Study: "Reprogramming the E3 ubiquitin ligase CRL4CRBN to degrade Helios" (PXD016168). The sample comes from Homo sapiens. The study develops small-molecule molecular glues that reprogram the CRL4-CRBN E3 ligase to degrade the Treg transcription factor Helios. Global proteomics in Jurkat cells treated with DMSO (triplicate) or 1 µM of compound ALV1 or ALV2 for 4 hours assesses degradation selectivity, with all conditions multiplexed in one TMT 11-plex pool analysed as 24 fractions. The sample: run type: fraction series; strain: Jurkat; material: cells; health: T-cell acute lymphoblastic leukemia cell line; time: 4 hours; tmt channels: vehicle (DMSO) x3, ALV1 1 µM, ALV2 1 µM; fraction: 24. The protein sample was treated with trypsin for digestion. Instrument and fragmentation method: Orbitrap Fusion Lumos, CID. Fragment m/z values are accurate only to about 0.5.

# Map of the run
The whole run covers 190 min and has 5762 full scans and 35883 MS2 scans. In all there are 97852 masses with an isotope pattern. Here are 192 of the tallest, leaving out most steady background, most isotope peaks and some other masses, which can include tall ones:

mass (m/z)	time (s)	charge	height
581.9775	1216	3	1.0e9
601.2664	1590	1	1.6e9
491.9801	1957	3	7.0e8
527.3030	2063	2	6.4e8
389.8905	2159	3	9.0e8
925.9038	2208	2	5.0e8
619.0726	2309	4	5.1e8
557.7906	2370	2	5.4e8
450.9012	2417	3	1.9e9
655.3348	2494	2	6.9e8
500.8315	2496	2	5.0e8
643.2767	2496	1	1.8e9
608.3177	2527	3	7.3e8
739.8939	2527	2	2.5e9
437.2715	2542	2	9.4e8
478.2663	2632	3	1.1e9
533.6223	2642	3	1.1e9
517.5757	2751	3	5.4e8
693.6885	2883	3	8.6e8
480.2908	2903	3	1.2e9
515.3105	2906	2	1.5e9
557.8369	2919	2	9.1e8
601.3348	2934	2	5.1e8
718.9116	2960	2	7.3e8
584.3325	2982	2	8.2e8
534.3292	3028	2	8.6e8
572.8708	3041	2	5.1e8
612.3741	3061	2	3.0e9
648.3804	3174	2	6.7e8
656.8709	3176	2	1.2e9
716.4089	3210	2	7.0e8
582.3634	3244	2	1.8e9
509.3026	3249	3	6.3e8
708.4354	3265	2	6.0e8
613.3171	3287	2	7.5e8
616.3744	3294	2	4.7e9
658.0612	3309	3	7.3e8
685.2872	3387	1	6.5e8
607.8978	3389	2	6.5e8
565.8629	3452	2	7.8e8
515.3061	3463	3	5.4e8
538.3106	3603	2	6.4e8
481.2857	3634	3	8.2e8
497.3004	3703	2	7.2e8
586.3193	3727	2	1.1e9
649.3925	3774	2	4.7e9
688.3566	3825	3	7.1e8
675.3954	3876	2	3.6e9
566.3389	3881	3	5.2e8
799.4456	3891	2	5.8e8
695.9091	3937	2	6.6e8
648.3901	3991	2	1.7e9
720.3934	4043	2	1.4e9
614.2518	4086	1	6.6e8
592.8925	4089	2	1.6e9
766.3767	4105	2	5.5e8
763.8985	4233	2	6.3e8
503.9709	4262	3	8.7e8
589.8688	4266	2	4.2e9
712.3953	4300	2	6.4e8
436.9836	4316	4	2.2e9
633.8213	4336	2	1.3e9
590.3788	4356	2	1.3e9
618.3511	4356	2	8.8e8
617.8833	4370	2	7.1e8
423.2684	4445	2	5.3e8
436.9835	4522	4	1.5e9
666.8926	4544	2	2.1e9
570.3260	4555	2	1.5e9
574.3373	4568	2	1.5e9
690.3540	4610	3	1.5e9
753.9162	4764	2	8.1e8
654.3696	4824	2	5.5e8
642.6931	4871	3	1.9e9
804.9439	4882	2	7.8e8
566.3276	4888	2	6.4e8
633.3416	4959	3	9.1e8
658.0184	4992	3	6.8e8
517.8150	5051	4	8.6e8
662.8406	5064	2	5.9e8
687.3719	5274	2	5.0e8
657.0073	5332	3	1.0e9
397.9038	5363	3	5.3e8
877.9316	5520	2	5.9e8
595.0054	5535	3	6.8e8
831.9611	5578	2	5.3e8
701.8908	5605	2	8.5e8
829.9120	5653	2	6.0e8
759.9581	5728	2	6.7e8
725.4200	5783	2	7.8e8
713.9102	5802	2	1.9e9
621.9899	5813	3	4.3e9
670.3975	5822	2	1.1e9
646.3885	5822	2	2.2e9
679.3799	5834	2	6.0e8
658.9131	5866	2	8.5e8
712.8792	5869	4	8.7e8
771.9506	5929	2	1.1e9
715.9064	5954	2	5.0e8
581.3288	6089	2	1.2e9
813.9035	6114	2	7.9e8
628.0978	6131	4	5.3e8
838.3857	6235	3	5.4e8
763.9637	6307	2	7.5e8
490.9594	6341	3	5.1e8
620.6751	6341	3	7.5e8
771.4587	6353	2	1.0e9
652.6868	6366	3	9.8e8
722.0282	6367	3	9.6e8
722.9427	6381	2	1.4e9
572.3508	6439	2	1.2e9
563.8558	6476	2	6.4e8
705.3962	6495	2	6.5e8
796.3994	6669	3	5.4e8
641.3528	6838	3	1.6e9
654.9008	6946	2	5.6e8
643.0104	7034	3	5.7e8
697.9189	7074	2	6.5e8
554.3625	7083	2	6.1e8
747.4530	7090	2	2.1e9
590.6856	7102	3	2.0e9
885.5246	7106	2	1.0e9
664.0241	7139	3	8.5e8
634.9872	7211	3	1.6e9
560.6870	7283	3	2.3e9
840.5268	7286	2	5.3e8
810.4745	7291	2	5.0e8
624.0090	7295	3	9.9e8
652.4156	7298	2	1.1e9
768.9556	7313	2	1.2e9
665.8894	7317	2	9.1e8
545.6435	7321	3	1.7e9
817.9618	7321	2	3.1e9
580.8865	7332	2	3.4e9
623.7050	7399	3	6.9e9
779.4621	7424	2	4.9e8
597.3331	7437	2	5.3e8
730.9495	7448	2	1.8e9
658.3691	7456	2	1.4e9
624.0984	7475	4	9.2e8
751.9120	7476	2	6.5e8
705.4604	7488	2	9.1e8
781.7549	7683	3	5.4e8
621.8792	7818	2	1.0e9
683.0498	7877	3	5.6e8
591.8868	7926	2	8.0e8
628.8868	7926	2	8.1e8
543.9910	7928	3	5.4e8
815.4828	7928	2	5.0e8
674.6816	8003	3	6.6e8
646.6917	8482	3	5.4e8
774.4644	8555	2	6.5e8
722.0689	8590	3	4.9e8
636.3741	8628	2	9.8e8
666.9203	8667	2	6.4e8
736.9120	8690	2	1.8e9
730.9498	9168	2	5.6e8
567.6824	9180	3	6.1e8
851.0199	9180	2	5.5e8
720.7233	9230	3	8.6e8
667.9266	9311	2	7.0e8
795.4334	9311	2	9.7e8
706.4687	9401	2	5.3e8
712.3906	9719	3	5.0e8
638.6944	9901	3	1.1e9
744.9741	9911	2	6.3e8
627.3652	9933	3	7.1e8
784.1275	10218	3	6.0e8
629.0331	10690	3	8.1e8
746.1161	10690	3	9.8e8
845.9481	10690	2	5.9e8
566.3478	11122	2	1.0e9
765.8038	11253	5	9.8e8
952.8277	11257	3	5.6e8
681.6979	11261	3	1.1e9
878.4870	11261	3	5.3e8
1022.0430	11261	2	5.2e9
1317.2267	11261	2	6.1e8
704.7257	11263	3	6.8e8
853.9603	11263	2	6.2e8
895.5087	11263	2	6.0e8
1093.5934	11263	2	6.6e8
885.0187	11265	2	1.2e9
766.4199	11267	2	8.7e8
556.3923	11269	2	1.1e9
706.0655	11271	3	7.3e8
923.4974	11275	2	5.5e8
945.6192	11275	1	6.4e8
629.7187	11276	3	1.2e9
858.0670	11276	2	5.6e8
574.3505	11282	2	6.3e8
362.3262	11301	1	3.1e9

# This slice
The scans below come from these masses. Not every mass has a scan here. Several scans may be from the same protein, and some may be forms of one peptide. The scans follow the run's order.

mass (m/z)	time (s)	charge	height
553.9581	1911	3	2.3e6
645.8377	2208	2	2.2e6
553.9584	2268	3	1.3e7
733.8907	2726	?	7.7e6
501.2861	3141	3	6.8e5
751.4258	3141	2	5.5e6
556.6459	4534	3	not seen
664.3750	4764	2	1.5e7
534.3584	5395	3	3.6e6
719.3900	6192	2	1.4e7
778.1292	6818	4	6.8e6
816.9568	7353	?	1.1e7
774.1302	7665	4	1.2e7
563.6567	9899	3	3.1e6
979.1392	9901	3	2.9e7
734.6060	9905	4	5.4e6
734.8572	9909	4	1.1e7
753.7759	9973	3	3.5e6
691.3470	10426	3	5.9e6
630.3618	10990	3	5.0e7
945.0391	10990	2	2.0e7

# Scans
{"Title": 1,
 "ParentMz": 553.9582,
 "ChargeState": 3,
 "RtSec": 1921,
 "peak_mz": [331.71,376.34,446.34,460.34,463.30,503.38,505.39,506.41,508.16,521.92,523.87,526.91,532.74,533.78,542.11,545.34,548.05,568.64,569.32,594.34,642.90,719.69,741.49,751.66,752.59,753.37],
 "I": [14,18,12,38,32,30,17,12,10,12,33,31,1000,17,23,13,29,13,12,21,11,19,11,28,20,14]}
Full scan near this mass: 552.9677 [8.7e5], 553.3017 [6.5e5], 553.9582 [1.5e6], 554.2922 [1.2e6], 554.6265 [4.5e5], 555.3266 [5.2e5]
Labelled peaks: 460.34 b5^2; 463.30 y2; 548.05 parent-H2O^3; 594.34 y3
Sequences that fit:
1. (+229.16)-RFEQEM(+15.99)MSK(+229.16)	0.80
2. (+229.16)-RFEQEMM(+15.99)SK(+229.16)	0.10

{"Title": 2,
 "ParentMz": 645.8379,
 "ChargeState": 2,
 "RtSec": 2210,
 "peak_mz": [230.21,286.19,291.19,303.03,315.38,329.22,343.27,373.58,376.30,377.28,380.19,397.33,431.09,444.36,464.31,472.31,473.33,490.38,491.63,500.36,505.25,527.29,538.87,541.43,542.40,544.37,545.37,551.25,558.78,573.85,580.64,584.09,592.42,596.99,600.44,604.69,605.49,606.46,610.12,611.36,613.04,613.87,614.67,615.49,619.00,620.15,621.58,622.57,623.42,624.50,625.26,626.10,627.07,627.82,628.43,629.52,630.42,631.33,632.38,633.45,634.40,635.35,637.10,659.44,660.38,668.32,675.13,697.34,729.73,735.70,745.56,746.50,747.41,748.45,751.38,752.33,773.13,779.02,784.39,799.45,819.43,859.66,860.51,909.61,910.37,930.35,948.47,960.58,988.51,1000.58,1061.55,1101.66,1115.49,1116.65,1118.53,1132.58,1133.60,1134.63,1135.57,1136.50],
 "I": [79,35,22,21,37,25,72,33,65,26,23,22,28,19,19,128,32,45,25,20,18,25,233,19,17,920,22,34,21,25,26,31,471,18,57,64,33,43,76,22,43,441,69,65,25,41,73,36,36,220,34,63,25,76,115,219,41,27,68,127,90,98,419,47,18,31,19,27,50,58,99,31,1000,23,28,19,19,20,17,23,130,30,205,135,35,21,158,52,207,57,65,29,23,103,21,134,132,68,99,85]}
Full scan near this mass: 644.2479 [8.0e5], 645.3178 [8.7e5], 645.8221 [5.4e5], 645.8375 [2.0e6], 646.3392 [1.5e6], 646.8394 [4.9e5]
Labelled peaks: 286.19 y2-NH3; 315.38 a1; 343.27 b1; 444.36 a2; 472.31 b2; 473.33 b2 13C; 527.29 y4-NH3; 544.37 y4; 545.37 y4 13C; 632.38 b3; 637.10 parent-H2O^2; 659.44 y5; 660.38 y5 13C; 747.41 b4; 748.45 b4 13C; 819.43 y6; 860.51 b5; 948.47 y7; 960.58 a6; 988.51 b6; 1116.65 b7
Sequences that fit:
1. (+229.16)-LEC(+57.02)DLQQR	0.99

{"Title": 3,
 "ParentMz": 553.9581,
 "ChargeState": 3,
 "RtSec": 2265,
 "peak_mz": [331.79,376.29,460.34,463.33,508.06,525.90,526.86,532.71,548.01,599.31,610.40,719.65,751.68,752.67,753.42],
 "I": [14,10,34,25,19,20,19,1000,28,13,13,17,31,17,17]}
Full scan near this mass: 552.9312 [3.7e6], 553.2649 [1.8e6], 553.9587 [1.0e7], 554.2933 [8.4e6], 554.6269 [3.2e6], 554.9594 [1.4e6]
Labelled peaks: 460.34 b5^2; 463.33 y2; 525.90 b6^2; 548.01 parent-H2O^3
Sequences that fit:
1. (+229.16)-RFEQEMM(+15.99)SK(+229.16)	0.85
2. anything else	0.15

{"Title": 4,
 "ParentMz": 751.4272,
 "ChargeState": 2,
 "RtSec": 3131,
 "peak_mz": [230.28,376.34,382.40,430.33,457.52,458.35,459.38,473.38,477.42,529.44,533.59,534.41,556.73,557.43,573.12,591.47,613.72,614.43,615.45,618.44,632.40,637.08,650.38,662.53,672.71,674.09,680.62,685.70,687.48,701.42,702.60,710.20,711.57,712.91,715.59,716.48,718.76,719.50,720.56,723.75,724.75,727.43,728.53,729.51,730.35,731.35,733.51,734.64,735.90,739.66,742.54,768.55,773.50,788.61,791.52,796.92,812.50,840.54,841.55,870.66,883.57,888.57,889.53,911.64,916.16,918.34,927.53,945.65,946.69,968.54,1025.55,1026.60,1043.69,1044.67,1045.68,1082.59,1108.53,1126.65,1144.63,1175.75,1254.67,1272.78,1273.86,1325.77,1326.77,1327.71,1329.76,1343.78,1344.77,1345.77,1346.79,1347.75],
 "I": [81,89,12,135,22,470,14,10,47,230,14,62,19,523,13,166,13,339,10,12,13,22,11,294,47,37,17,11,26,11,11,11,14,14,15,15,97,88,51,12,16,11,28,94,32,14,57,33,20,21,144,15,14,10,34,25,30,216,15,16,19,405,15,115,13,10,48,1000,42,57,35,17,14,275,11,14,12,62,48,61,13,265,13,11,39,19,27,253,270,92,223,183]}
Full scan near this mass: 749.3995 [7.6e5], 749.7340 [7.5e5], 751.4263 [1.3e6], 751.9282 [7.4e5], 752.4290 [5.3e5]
Labelled peaks: 376.34 y1; 430.33 a2; 458.35 b2; 477.42 y2; 529.44 a3; 534.41 y3; 557.43 b3; 591.47 y4; 614.43 b4; 615.45 b4 13C; 662.53 y5; 742.54 parent-H2O^2; 791.52 y6; 812.50 a6; 840.54 b6; 841.55 b6 13C; 888.57 y7; 889.53 y7 13C; 911.64 b7; 927.53 y8-H2O; 945.65 y8; 946.69 y8 13C; 968.54 b8; 1025.55 b9; 1044.67 y9; 1045.68 y9 13C; 1126.65 b10; 1175.75 y10
Sequences that fit:
1. (+229.16)-PMVGPEAGGTK(+229.16)	0.99

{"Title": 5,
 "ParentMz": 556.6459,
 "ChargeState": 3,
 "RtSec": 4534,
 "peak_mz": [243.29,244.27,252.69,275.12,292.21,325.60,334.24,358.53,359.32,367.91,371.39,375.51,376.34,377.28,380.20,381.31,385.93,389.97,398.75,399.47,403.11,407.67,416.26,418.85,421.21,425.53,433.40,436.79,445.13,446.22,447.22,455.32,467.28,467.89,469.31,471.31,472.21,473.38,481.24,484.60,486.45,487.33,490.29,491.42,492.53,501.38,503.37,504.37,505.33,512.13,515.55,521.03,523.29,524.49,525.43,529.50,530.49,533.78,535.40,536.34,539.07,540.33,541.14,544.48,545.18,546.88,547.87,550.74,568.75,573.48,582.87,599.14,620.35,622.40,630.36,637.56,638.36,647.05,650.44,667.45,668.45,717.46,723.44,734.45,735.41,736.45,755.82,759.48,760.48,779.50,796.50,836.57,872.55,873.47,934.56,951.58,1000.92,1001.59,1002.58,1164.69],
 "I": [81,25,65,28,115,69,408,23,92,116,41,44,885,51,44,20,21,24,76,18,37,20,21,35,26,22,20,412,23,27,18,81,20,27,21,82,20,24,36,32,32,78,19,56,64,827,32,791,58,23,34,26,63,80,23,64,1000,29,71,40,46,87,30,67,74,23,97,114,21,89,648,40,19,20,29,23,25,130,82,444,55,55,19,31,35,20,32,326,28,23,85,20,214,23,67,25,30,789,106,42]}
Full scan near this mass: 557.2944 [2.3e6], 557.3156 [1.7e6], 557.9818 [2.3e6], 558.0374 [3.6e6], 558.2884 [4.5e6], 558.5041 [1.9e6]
Labelled peaks: 334.24 y3^2; 359.32 y1-NH3; 376.34 y1; 377.28 y1 13C; 436.79 b6^2; 455.32 y5^2; 487.33 y2-NH3; 501.38 a3 or b7^2; 504.37 y2; 505.33 y2 13C; 529.50 b3; 550.74 parent-H2O^3; 582.87 b8^2; 630.36 b4; 647.05 b9^2; 650.44 y3-NH3; 667.45 y3; 668.45 y3 13C; 759.48 b5; 760.48 b5 13C; 779.50 y4-NH3; 796.50 y4; 872.55 b6; 873.47 b6 13C; 1001.59 b7; 1002.58 b7 13C; 1164.69 b8
Sequences that fit:
1. (+229.16)-AVETELEYQK(+229.16)	0.99

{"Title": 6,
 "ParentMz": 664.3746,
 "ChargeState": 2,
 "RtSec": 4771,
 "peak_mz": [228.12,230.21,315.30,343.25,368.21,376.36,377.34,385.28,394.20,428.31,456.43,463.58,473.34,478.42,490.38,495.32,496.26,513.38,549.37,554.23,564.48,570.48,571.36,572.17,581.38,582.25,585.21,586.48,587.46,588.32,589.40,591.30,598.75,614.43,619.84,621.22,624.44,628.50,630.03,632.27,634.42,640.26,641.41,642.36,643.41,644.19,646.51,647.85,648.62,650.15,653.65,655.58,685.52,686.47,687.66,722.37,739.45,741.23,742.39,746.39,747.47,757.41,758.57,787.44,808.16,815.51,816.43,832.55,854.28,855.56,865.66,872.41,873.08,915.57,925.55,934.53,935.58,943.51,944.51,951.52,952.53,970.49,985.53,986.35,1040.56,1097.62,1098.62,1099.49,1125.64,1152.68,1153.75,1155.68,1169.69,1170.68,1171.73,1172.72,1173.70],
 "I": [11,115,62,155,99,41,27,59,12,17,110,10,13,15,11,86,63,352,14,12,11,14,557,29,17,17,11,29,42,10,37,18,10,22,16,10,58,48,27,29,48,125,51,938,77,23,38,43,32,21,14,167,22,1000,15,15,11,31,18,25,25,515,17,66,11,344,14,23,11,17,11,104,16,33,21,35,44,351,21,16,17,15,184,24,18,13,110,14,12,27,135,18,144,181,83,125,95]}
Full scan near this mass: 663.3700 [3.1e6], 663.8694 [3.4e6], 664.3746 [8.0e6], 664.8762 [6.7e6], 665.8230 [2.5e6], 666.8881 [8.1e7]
Labelled peaks: 315.30 a1; 343.25 b1; 368.21 y3-NH3; 385.28 y3; 456.43 b2; 495.32 y4-H2O; 513.38 y4; 571.36 b3; 572.17 b3 13C; 624.44 y5-H2O; 642.36 y5; 643.41 y5 13C; 655.58 parent-H2O^2; 686.47 b4; 687.66 b4 13C; 757.41 y6; 758.57 y6 13C; 787.44 a5; 815.51 b5; 816.43 b5 13C; 872.41 y7; 915.57 a6; 925.55 b6-H2O; 943.51 b6; 944.51 b6 13C; 985.53 y8; 986.35 y8 13C; 1153.75 b8
Sequences that fit:
1. (+229.16)-LLDDEQPLR	0.99

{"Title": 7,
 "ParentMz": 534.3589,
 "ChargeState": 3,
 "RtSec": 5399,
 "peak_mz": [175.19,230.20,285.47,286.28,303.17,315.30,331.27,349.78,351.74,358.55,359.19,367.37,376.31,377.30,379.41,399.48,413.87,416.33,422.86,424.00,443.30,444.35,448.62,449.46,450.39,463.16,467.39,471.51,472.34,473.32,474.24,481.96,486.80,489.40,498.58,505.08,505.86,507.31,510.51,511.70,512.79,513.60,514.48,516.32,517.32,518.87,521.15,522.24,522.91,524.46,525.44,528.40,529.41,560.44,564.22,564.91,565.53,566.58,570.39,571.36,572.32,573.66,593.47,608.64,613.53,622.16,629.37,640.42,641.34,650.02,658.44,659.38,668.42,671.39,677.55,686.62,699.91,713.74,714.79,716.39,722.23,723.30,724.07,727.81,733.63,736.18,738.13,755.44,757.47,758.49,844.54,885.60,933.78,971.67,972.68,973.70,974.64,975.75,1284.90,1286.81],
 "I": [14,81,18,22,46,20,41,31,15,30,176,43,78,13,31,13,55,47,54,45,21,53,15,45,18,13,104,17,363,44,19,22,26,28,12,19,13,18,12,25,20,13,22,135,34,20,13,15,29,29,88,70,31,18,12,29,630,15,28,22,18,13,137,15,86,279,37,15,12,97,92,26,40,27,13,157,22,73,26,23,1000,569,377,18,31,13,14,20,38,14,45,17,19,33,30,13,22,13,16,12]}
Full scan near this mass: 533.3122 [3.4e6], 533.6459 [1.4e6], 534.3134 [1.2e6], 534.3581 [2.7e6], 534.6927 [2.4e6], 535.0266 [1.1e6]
Labelled peaks: 331.27 a1; 359.19 b1; 367.37 y2^2; 376.31 y1; 377.30 y1 13C; 444.35 a2; 467.39 y4^2; 472.34 b2; 473.32 b2 13C; 565.53 y6^2; 613.53 b7^2; 622.16 y7^2; 668.42 b4; 733.63 y2; 755.44 b5
Sequences that fit:
1. (+229.16)-EIPVSIK(+229.16)K(+229.16)	0.99

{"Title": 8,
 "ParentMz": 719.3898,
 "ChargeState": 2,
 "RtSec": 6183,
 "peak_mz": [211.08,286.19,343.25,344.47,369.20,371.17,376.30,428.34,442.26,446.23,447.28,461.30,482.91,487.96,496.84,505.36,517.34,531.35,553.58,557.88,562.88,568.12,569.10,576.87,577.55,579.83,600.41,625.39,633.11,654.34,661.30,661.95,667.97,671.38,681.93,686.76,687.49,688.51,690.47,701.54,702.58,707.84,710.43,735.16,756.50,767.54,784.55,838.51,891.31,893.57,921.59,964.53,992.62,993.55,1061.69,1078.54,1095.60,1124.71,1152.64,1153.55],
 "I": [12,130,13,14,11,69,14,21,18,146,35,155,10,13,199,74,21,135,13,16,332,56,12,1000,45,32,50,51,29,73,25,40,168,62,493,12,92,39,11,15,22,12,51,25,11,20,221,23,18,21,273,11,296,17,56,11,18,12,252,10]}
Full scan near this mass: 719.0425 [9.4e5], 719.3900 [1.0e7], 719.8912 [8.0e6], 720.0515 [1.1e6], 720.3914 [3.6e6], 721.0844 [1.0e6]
Labelled peaks: 286.19 y3; 428.34 y4-H2O; 446.23 y4; 447.28 y4 13C; 461.30 b6^2; 496.84 b7^2; 517.34 y5; 576.87 b8^2; 600.41 b3; 625.39 b9^2; 671.38 b4; 681.93 b10^2; 710.43 parent-H2O^2; 784.55 b5; 838.51 y8; 893.57 a6; 921.59 b6; 992.62 b7; 993.55 b7 13C; 1152.64 b8; 1153.55 b8 13C
Sequences that fit:
1. (+229.16)-IQEALHAC(+57.02)PLG	0.99

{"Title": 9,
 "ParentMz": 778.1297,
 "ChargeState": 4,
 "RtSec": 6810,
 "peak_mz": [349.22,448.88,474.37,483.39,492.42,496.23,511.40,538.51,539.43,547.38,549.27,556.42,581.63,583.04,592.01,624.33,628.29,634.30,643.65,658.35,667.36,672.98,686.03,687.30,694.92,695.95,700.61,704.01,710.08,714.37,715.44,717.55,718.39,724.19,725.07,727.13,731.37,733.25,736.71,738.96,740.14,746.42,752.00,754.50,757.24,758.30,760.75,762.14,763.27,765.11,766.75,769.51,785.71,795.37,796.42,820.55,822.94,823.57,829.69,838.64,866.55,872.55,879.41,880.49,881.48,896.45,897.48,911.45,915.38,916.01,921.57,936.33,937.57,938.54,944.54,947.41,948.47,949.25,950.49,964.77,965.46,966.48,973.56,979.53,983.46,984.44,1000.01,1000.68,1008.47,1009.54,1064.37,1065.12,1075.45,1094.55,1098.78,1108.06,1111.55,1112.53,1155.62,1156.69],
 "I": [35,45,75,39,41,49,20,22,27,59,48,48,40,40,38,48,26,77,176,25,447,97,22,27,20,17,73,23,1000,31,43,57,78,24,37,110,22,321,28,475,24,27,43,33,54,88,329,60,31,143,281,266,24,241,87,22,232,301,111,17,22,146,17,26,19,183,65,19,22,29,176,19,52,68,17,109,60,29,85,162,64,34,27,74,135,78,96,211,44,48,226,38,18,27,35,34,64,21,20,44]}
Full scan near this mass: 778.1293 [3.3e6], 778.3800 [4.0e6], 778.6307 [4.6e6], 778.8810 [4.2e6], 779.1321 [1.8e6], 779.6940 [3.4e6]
Labelled peaks: 349.22 y3; 496.23 y4; 624.33 y5; 643.65 b13^3; 667.36 b14^3; 710.08 b15^3; 717.55 b4; 733.25 y13^2; 738.96 b16^3; 766.75 b10^2 or b17-H2O^3; 795.37 y7; 796.42 y7 13C; 822.94 b11^2; 829.69 b19^3 or y15-H2O^2; 896.45 y8; 897.48 y8 13C; 950.49 b22^3; 964.77 b13^2; 983.46 y9; 984.44 y9 13C; 1000.01 b14^2; 1064.37 b15^2; 1111.55 y10; 1112.53 y10 13C
Sequences that fit:
1. (+229.16)-C(+57.02)ILTWHHQEPLPWAQSTGNQM(+15.99)SSR	0.99

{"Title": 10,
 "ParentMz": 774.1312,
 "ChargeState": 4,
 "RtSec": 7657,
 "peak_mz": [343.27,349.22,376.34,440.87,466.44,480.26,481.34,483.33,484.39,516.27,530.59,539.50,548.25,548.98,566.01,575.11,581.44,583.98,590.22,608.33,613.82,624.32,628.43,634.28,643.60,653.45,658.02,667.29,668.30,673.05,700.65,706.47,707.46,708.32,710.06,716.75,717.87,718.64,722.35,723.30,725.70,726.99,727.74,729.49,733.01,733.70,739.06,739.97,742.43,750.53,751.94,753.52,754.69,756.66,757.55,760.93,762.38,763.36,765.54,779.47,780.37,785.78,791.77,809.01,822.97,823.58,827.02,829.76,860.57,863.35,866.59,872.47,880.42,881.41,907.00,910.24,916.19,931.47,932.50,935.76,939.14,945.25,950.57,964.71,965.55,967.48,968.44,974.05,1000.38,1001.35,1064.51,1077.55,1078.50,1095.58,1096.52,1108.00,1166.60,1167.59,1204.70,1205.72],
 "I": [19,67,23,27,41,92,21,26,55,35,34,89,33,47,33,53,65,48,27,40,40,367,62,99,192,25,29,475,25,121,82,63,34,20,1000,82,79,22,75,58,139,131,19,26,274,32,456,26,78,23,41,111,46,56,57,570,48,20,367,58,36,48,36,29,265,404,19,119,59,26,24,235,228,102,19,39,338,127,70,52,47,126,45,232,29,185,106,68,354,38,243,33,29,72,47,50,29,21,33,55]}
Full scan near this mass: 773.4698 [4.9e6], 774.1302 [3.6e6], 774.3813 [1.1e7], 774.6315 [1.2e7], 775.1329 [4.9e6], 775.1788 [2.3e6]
Against scan 9, the neutral mass is about 15.99 Da lighter. The peaks in common include that scan's b13^2, b13^3, b14^2, b14^3, b15^2, b15^3, b16^3 and y3. Shifted by that mass: scan 9's y4 to 480.26, y5 to 608.33, y7 to 779.47, y8 to 880.42, y9 to 967.48.
Labelled peaks: 349.22 y3; 480.26 y4; 481.34 y4 13C; 608.33 y5; 643.60 b13^3; 667.29 b14^3; 710.06 b15^3; 722.35 y6; 725.70 y13^2; 739.06 b16^3; 779.47 y7; 780.37 y7 13C; 822.97 b11^2; 829.76 b19^3; 872.47 b20^3; 880.42 y8; 881.41 y8 13C; 916.19 b21^3; 964.71 b13^2; 967.48 y9; 968.44 y9 13C; 1000.38 b14^2; 1064.51 b15^2; 1095.58 y10; 1096.52 y10 13C; 1166.60 y11; 1167.59 y11 13C
Sequences that fit:
1. (+229.16)-C(+57.02)ILTWHHQEPLPWAQSTGNQMSSR	0.99

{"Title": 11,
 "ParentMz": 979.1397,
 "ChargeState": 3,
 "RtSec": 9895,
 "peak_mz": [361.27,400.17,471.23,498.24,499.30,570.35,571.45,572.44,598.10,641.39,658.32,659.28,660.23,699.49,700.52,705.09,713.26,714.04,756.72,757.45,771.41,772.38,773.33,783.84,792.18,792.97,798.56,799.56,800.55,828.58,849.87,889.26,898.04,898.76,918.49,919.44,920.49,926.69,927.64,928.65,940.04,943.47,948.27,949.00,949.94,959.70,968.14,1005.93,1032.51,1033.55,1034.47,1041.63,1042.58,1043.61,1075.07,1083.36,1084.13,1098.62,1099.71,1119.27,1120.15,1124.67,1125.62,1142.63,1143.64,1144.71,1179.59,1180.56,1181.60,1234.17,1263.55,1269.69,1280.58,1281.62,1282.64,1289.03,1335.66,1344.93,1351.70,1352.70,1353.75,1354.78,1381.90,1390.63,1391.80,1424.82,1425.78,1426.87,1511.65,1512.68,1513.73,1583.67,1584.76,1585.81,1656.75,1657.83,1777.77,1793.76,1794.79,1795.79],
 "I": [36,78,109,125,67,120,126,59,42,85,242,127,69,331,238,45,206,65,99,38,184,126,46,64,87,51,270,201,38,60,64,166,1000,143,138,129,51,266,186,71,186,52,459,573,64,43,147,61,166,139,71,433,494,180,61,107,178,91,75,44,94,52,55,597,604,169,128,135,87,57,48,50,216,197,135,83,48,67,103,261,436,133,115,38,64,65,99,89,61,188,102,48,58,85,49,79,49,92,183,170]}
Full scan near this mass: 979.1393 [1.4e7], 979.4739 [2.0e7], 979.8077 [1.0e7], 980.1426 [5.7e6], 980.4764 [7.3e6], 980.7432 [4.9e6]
Labelled peaks: 361.27 y3; 471.23 b3; 498.24 y4; 570.35 b4; 658.32 y5; 659.28 y5 13C; 699.49 b5; 713.26 b12^2 or y18^3; 756.72 y12^2; 771.41 y6; 792.18 y13^2; 798.56 b6; 828.58 b14^2; 918.49 y7; 926.69 b7; 927.64 b7 13C; 943.47 b16-H2O^2; 948.27 y16^2; 1032.51 y8; 1033.55 y8 13C; 1041.63 b8; 1083.36 b18^2; 1119.27 y19^2; 1124.67 b9-H2O; 1125.62 b9-NH3; 1142.63 b9; 1179.59 y9; 1263.55 y10-NH3; 1280.58 y10; 1281.62 y10 13C; 1335.66 b11-H2O; 1351.70 y11; 1352.70 b22^2; 1353.75 b11; 1354.78 b11 13C; 1424.82 b12; 1511.65 y12; 1584.76 b13; 1793.76 y15
Sequences that fit:
1. (+229.16)-GIAVEVQDTPNAC(+57.02)ATFNFLC(+57.02)HEGR	0.99

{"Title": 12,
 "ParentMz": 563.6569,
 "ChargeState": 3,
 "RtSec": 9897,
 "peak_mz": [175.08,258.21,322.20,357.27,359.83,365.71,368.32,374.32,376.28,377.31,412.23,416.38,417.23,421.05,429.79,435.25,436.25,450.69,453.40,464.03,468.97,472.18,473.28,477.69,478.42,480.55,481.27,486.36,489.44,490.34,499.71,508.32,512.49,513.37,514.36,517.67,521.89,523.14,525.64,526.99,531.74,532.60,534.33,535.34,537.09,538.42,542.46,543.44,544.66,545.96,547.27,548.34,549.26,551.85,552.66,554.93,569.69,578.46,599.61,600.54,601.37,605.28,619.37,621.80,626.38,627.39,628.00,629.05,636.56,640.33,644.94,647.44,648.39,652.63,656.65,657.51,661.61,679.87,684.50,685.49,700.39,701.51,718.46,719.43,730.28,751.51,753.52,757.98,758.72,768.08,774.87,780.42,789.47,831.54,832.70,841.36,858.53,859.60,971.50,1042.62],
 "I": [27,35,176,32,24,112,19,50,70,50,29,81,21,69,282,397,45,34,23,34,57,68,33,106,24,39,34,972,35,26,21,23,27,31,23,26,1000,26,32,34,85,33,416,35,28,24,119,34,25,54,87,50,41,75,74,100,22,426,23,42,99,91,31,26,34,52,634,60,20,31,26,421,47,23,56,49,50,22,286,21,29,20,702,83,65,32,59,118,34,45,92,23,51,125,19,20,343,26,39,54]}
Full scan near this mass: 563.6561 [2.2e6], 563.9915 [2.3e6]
Labelled peaks: 175.08 y1; 322.20 y2; 365.71 b5^2; 374.32 b2; 416.38 y7^2; 429.79 b6^2; 435.25 y3; 436.25 y3 13C; 486.36 b7^2; 521.89 b8^2; 534.33 y4; 535.34 y4 13C; 578.46 b9^2; 601.37 b4; 628.00 b10^2; 647.44 y5; 648.39 y5 13C; 684.50 b11^2; 718.46 y6; 719.43 y6 13C; 757.98 b12^2; 831.54 y7; 832.70 y7 13C; 858.53 b6; 859.60 b6 13C; 971.50 b7; 1042.62 b8
Sequences that fit:
1. (+229.16)-GSLNEQIALVLM(+15.99)R	0.99

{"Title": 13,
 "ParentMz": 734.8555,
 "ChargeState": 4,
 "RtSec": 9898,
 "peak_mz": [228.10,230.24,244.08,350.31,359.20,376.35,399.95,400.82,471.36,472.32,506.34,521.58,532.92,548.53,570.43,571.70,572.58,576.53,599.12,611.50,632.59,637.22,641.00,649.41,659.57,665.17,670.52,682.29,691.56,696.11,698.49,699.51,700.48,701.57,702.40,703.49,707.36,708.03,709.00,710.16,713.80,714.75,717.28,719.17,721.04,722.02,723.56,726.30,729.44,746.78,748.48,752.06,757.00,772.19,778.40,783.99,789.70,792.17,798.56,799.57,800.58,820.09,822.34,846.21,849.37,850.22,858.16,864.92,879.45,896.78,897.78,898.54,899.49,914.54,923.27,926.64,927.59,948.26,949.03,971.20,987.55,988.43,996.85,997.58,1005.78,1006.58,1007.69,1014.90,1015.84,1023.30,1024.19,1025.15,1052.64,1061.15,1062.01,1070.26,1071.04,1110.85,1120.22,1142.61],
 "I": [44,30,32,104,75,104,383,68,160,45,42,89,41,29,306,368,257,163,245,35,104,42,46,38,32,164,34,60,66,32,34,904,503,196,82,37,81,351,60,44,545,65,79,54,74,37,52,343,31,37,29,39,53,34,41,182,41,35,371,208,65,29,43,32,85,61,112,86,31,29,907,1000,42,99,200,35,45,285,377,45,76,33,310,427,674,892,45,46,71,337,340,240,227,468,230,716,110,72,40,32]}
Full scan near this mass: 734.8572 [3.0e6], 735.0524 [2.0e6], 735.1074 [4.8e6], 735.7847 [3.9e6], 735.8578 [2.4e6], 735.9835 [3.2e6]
Labelled peaks: -
Sequences that fit: unassigned

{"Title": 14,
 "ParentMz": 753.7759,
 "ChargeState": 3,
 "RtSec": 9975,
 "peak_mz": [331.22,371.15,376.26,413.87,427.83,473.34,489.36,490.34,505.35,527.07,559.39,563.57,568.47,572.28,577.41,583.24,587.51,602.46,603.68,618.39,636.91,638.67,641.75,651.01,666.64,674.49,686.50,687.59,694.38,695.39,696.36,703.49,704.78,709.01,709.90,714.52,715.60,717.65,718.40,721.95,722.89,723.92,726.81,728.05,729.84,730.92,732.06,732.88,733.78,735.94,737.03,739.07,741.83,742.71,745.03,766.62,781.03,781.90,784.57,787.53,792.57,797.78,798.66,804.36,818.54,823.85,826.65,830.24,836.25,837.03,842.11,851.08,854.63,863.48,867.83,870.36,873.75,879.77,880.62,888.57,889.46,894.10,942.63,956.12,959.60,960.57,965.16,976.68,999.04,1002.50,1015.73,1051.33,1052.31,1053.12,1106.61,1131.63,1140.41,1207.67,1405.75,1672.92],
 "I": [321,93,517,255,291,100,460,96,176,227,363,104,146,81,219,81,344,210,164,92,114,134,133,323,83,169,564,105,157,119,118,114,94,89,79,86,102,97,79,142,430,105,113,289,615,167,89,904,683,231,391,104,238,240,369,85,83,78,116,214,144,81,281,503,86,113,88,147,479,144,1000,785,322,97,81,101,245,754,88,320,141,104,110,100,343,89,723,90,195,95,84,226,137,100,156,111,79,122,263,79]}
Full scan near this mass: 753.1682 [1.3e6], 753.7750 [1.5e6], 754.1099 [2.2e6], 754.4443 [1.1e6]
Labelled peaks: 331.22 y3; 427.83 b4^2; 527.07 b6^2; 559.39 y5; 577.41 b7^2; 587.51 b1; 651.01 b8^2; 674.49 y6; 686.50 b9^2; 703.49 y13^2; 728.05 b10-H2O^2; 737.03 b10^2; 784.57 b11-H2O^2; 787.53 y7; 826.65 a4; 842.11 b12-H2O^2; 851.08 b12^2; 854.63 b4; 888.57 y8; 889.46 y8 13C; 956.12 b14-H2O^2; 959.60 y9; 960.57 y9 13C; 965.16 b14^2; 1106.61 y10; 1207.67 y11; 1405.75 y13; 1672.92 y16
Sequences that fit:
1. (+229.16)-K(+229.16)PGLPTTFATLDIDGVR	0.99

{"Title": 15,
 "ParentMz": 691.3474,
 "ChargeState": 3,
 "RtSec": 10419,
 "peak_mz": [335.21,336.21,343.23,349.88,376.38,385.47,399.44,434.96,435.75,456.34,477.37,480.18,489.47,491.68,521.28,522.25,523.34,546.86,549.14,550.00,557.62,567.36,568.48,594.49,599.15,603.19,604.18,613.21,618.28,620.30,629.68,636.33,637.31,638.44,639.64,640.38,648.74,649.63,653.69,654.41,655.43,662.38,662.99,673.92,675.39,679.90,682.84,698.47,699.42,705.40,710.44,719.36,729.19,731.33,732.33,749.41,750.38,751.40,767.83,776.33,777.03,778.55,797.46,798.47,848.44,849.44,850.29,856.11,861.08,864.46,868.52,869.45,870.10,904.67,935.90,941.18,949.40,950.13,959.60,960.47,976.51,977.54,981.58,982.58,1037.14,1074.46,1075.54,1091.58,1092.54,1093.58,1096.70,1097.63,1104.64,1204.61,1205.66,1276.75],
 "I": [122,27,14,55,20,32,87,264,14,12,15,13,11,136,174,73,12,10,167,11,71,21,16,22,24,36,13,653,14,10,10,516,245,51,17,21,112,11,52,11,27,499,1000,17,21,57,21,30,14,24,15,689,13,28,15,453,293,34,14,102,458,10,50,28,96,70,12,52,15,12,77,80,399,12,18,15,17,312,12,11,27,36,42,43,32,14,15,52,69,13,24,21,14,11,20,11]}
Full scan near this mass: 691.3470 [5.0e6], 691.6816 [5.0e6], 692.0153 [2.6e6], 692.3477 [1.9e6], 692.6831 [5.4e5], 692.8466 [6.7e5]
Labelled peaks: 335.21 y2; 349.88 b4^2; 399.44 b5^2; 434.96 b6^2; 491.68 b7^2; 521.28 y3; 522.25 y3 13C; 549.14 b8^2; 567.36 b3; 613.21 b9^2; 636.33 y4; 637.31 y4 13C; 662.38 b10^2; 698.47 b4; 699.42 b4 13C; 719.36 b11^2; 731.33 y5-H2O; 732.33 y5-H2O 13C; 749.41 y5; 776.33 b12^2; 797.46 b5; 798.47 b5 13C; 848.44 y6; 868.52 b6; 869.45 b13^2; 976.51 y7; 981.58 b7; 1091.58 y8; 1096.70 b8; 1097.63 b8 13C
Sequences that fit:
1. (+229.16)-HAEMVAIDQVLDWC(+57.02)R	0.99

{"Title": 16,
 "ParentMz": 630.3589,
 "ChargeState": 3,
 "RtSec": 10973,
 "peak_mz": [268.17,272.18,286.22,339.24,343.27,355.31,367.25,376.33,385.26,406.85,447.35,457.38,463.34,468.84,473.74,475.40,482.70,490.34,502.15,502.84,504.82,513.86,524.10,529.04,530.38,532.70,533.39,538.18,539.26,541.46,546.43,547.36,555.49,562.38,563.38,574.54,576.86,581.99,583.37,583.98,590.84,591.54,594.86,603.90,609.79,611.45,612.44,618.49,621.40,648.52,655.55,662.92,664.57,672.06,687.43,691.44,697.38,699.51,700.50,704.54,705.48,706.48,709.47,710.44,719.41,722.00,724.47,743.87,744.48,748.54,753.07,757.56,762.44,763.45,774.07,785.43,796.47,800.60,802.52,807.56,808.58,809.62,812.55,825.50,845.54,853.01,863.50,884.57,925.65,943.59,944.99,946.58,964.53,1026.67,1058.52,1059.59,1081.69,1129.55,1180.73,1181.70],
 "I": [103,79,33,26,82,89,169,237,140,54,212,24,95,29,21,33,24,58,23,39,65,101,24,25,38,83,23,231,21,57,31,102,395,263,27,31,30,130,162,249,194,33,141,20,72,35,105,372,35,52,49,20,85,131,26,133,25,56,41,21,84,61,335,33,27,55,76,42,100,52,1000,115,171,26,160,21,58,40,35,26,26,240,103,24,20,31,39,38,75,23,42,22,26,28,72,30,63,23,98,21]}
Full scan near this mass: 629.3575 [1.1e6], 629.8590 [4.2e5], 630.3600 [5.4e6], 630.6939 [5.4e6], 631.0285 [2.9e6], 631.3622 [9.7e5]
Labelled peaks: 272.18 y2; 343.27 y3; 490.34 y4; 547.36 y5; 555.49 b8-H2O^2; 583.98 b9-H2O^2; 612.44 b10-H2O^2; 648.52 y6; 672.06 b11^2; 687.43 y7-H2O; 691.44 b12-H2O^2; 699.51 b4; 705.48 y7; 709.47 y14^2; 762.44 y8; 763.45 y8 13C; 774.07 b13^2; 809.62 b14^2; 812.55 b5; 863.50 y9; 925.65 b6; 964.53 y10; 1026.67 b7
Sequences that fit:
1. (+229.16)-ELNLILTTGGTGFAPR	0.90

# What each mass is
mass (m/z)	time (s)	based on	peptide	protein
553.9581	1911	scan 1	(+229.16)-RFEQEM(+15.99)MSK(+229.16) (site uncertain)	SLK
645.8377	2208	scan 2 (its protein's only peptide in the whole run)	(+229.16)-LEC(+57.02)DLQQR	CCDC77 (rests on one peptide)
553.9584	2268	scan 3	(+229.16)-RFEQEMM(+15.99)SK(+229.16)	SLK
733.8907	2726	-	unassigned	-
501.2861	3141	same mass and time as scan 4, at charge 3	(+229.16)-PMVGPEAGGTK(+229.16)	SLK
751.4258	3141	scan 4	(+229.16)-PMVGPEAGGTK(+229.16)	SLK
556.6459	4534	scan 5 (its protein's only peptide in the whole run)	(+229.16)-AVETELEYQK(+229.16)	DAAM1 (rests on one peptide)
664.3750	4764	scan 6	(+229.16)-LLDDEQPLR	RASSF1
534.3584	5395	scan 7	(+229.16)-EIPVSIK(+229.16)K(+229.16)	SLK
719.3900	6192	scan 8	(+229.16)-IQEALHAC(+57.02)PLG	RASSF1
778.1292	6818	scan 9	(+229.16)-C(+57.02)ILTWHHQEPLPWAQSTGNQM(+15.99)SSR	GPHN
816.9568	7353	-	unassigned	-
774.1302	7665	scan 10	(+229.16)-C(+57.02)ILTWHHQEPLPWAQSTGNQMSSR	GPHN
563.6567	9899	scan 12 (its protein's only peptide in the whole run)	(+229.16)-GSLNEQIALVLM(+15.99)R	ACBD5 (rests on one peptide)
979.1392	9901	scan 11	(+229.16)-GIAVEVQDTPNAC(+57.02)ATFNFLC(+57.02)HEGR	NDUFAF3
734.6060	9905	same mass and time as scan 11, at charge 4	(+229.16)-GIAVEVQDTPNAC(+57.02)ATFNFLC(+57.02)HEGR	NDUFAF3
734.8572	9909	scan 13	unassigned	-
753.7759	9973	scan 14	(+229.16)-K(+229.16)PGLPTTFATLDIDGVR	GPHN
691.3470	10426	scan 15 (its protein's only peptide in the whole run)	(+229.16)-HAEMVAIDQVLDWC(+57.02)R	ADAT2 (rests on one peptide)
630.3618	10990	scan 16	(+229.16)-ELNLILTTGGTGFAPR	GPHN
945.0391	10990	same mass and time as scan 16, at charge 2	(+229.16)-ELNLILTTGGTGFAPR	GPHN

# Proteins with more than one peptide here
- Scans 1, 3, 4 and 7: 3 peptides of STE20-like serine/threonine-protein kinase (SLK, Q9H2G2). These scans cover residues 588-598, 685-692 and 862-870 of its 1235 residues.
- Scans 6 and 8: 2 peptides of Ras association domain-containing protein 1 (RASSF1, Q9NS23). These scans cover residues 263-271 and 334-344 of its 344 residues.
- Scans 9, 10, 14 and 16: 3 peptides of Gephyrin (GPHN, Q9NQX3). These scans cover residues 78-93, 602-618 and 676-699 of its 736 residues.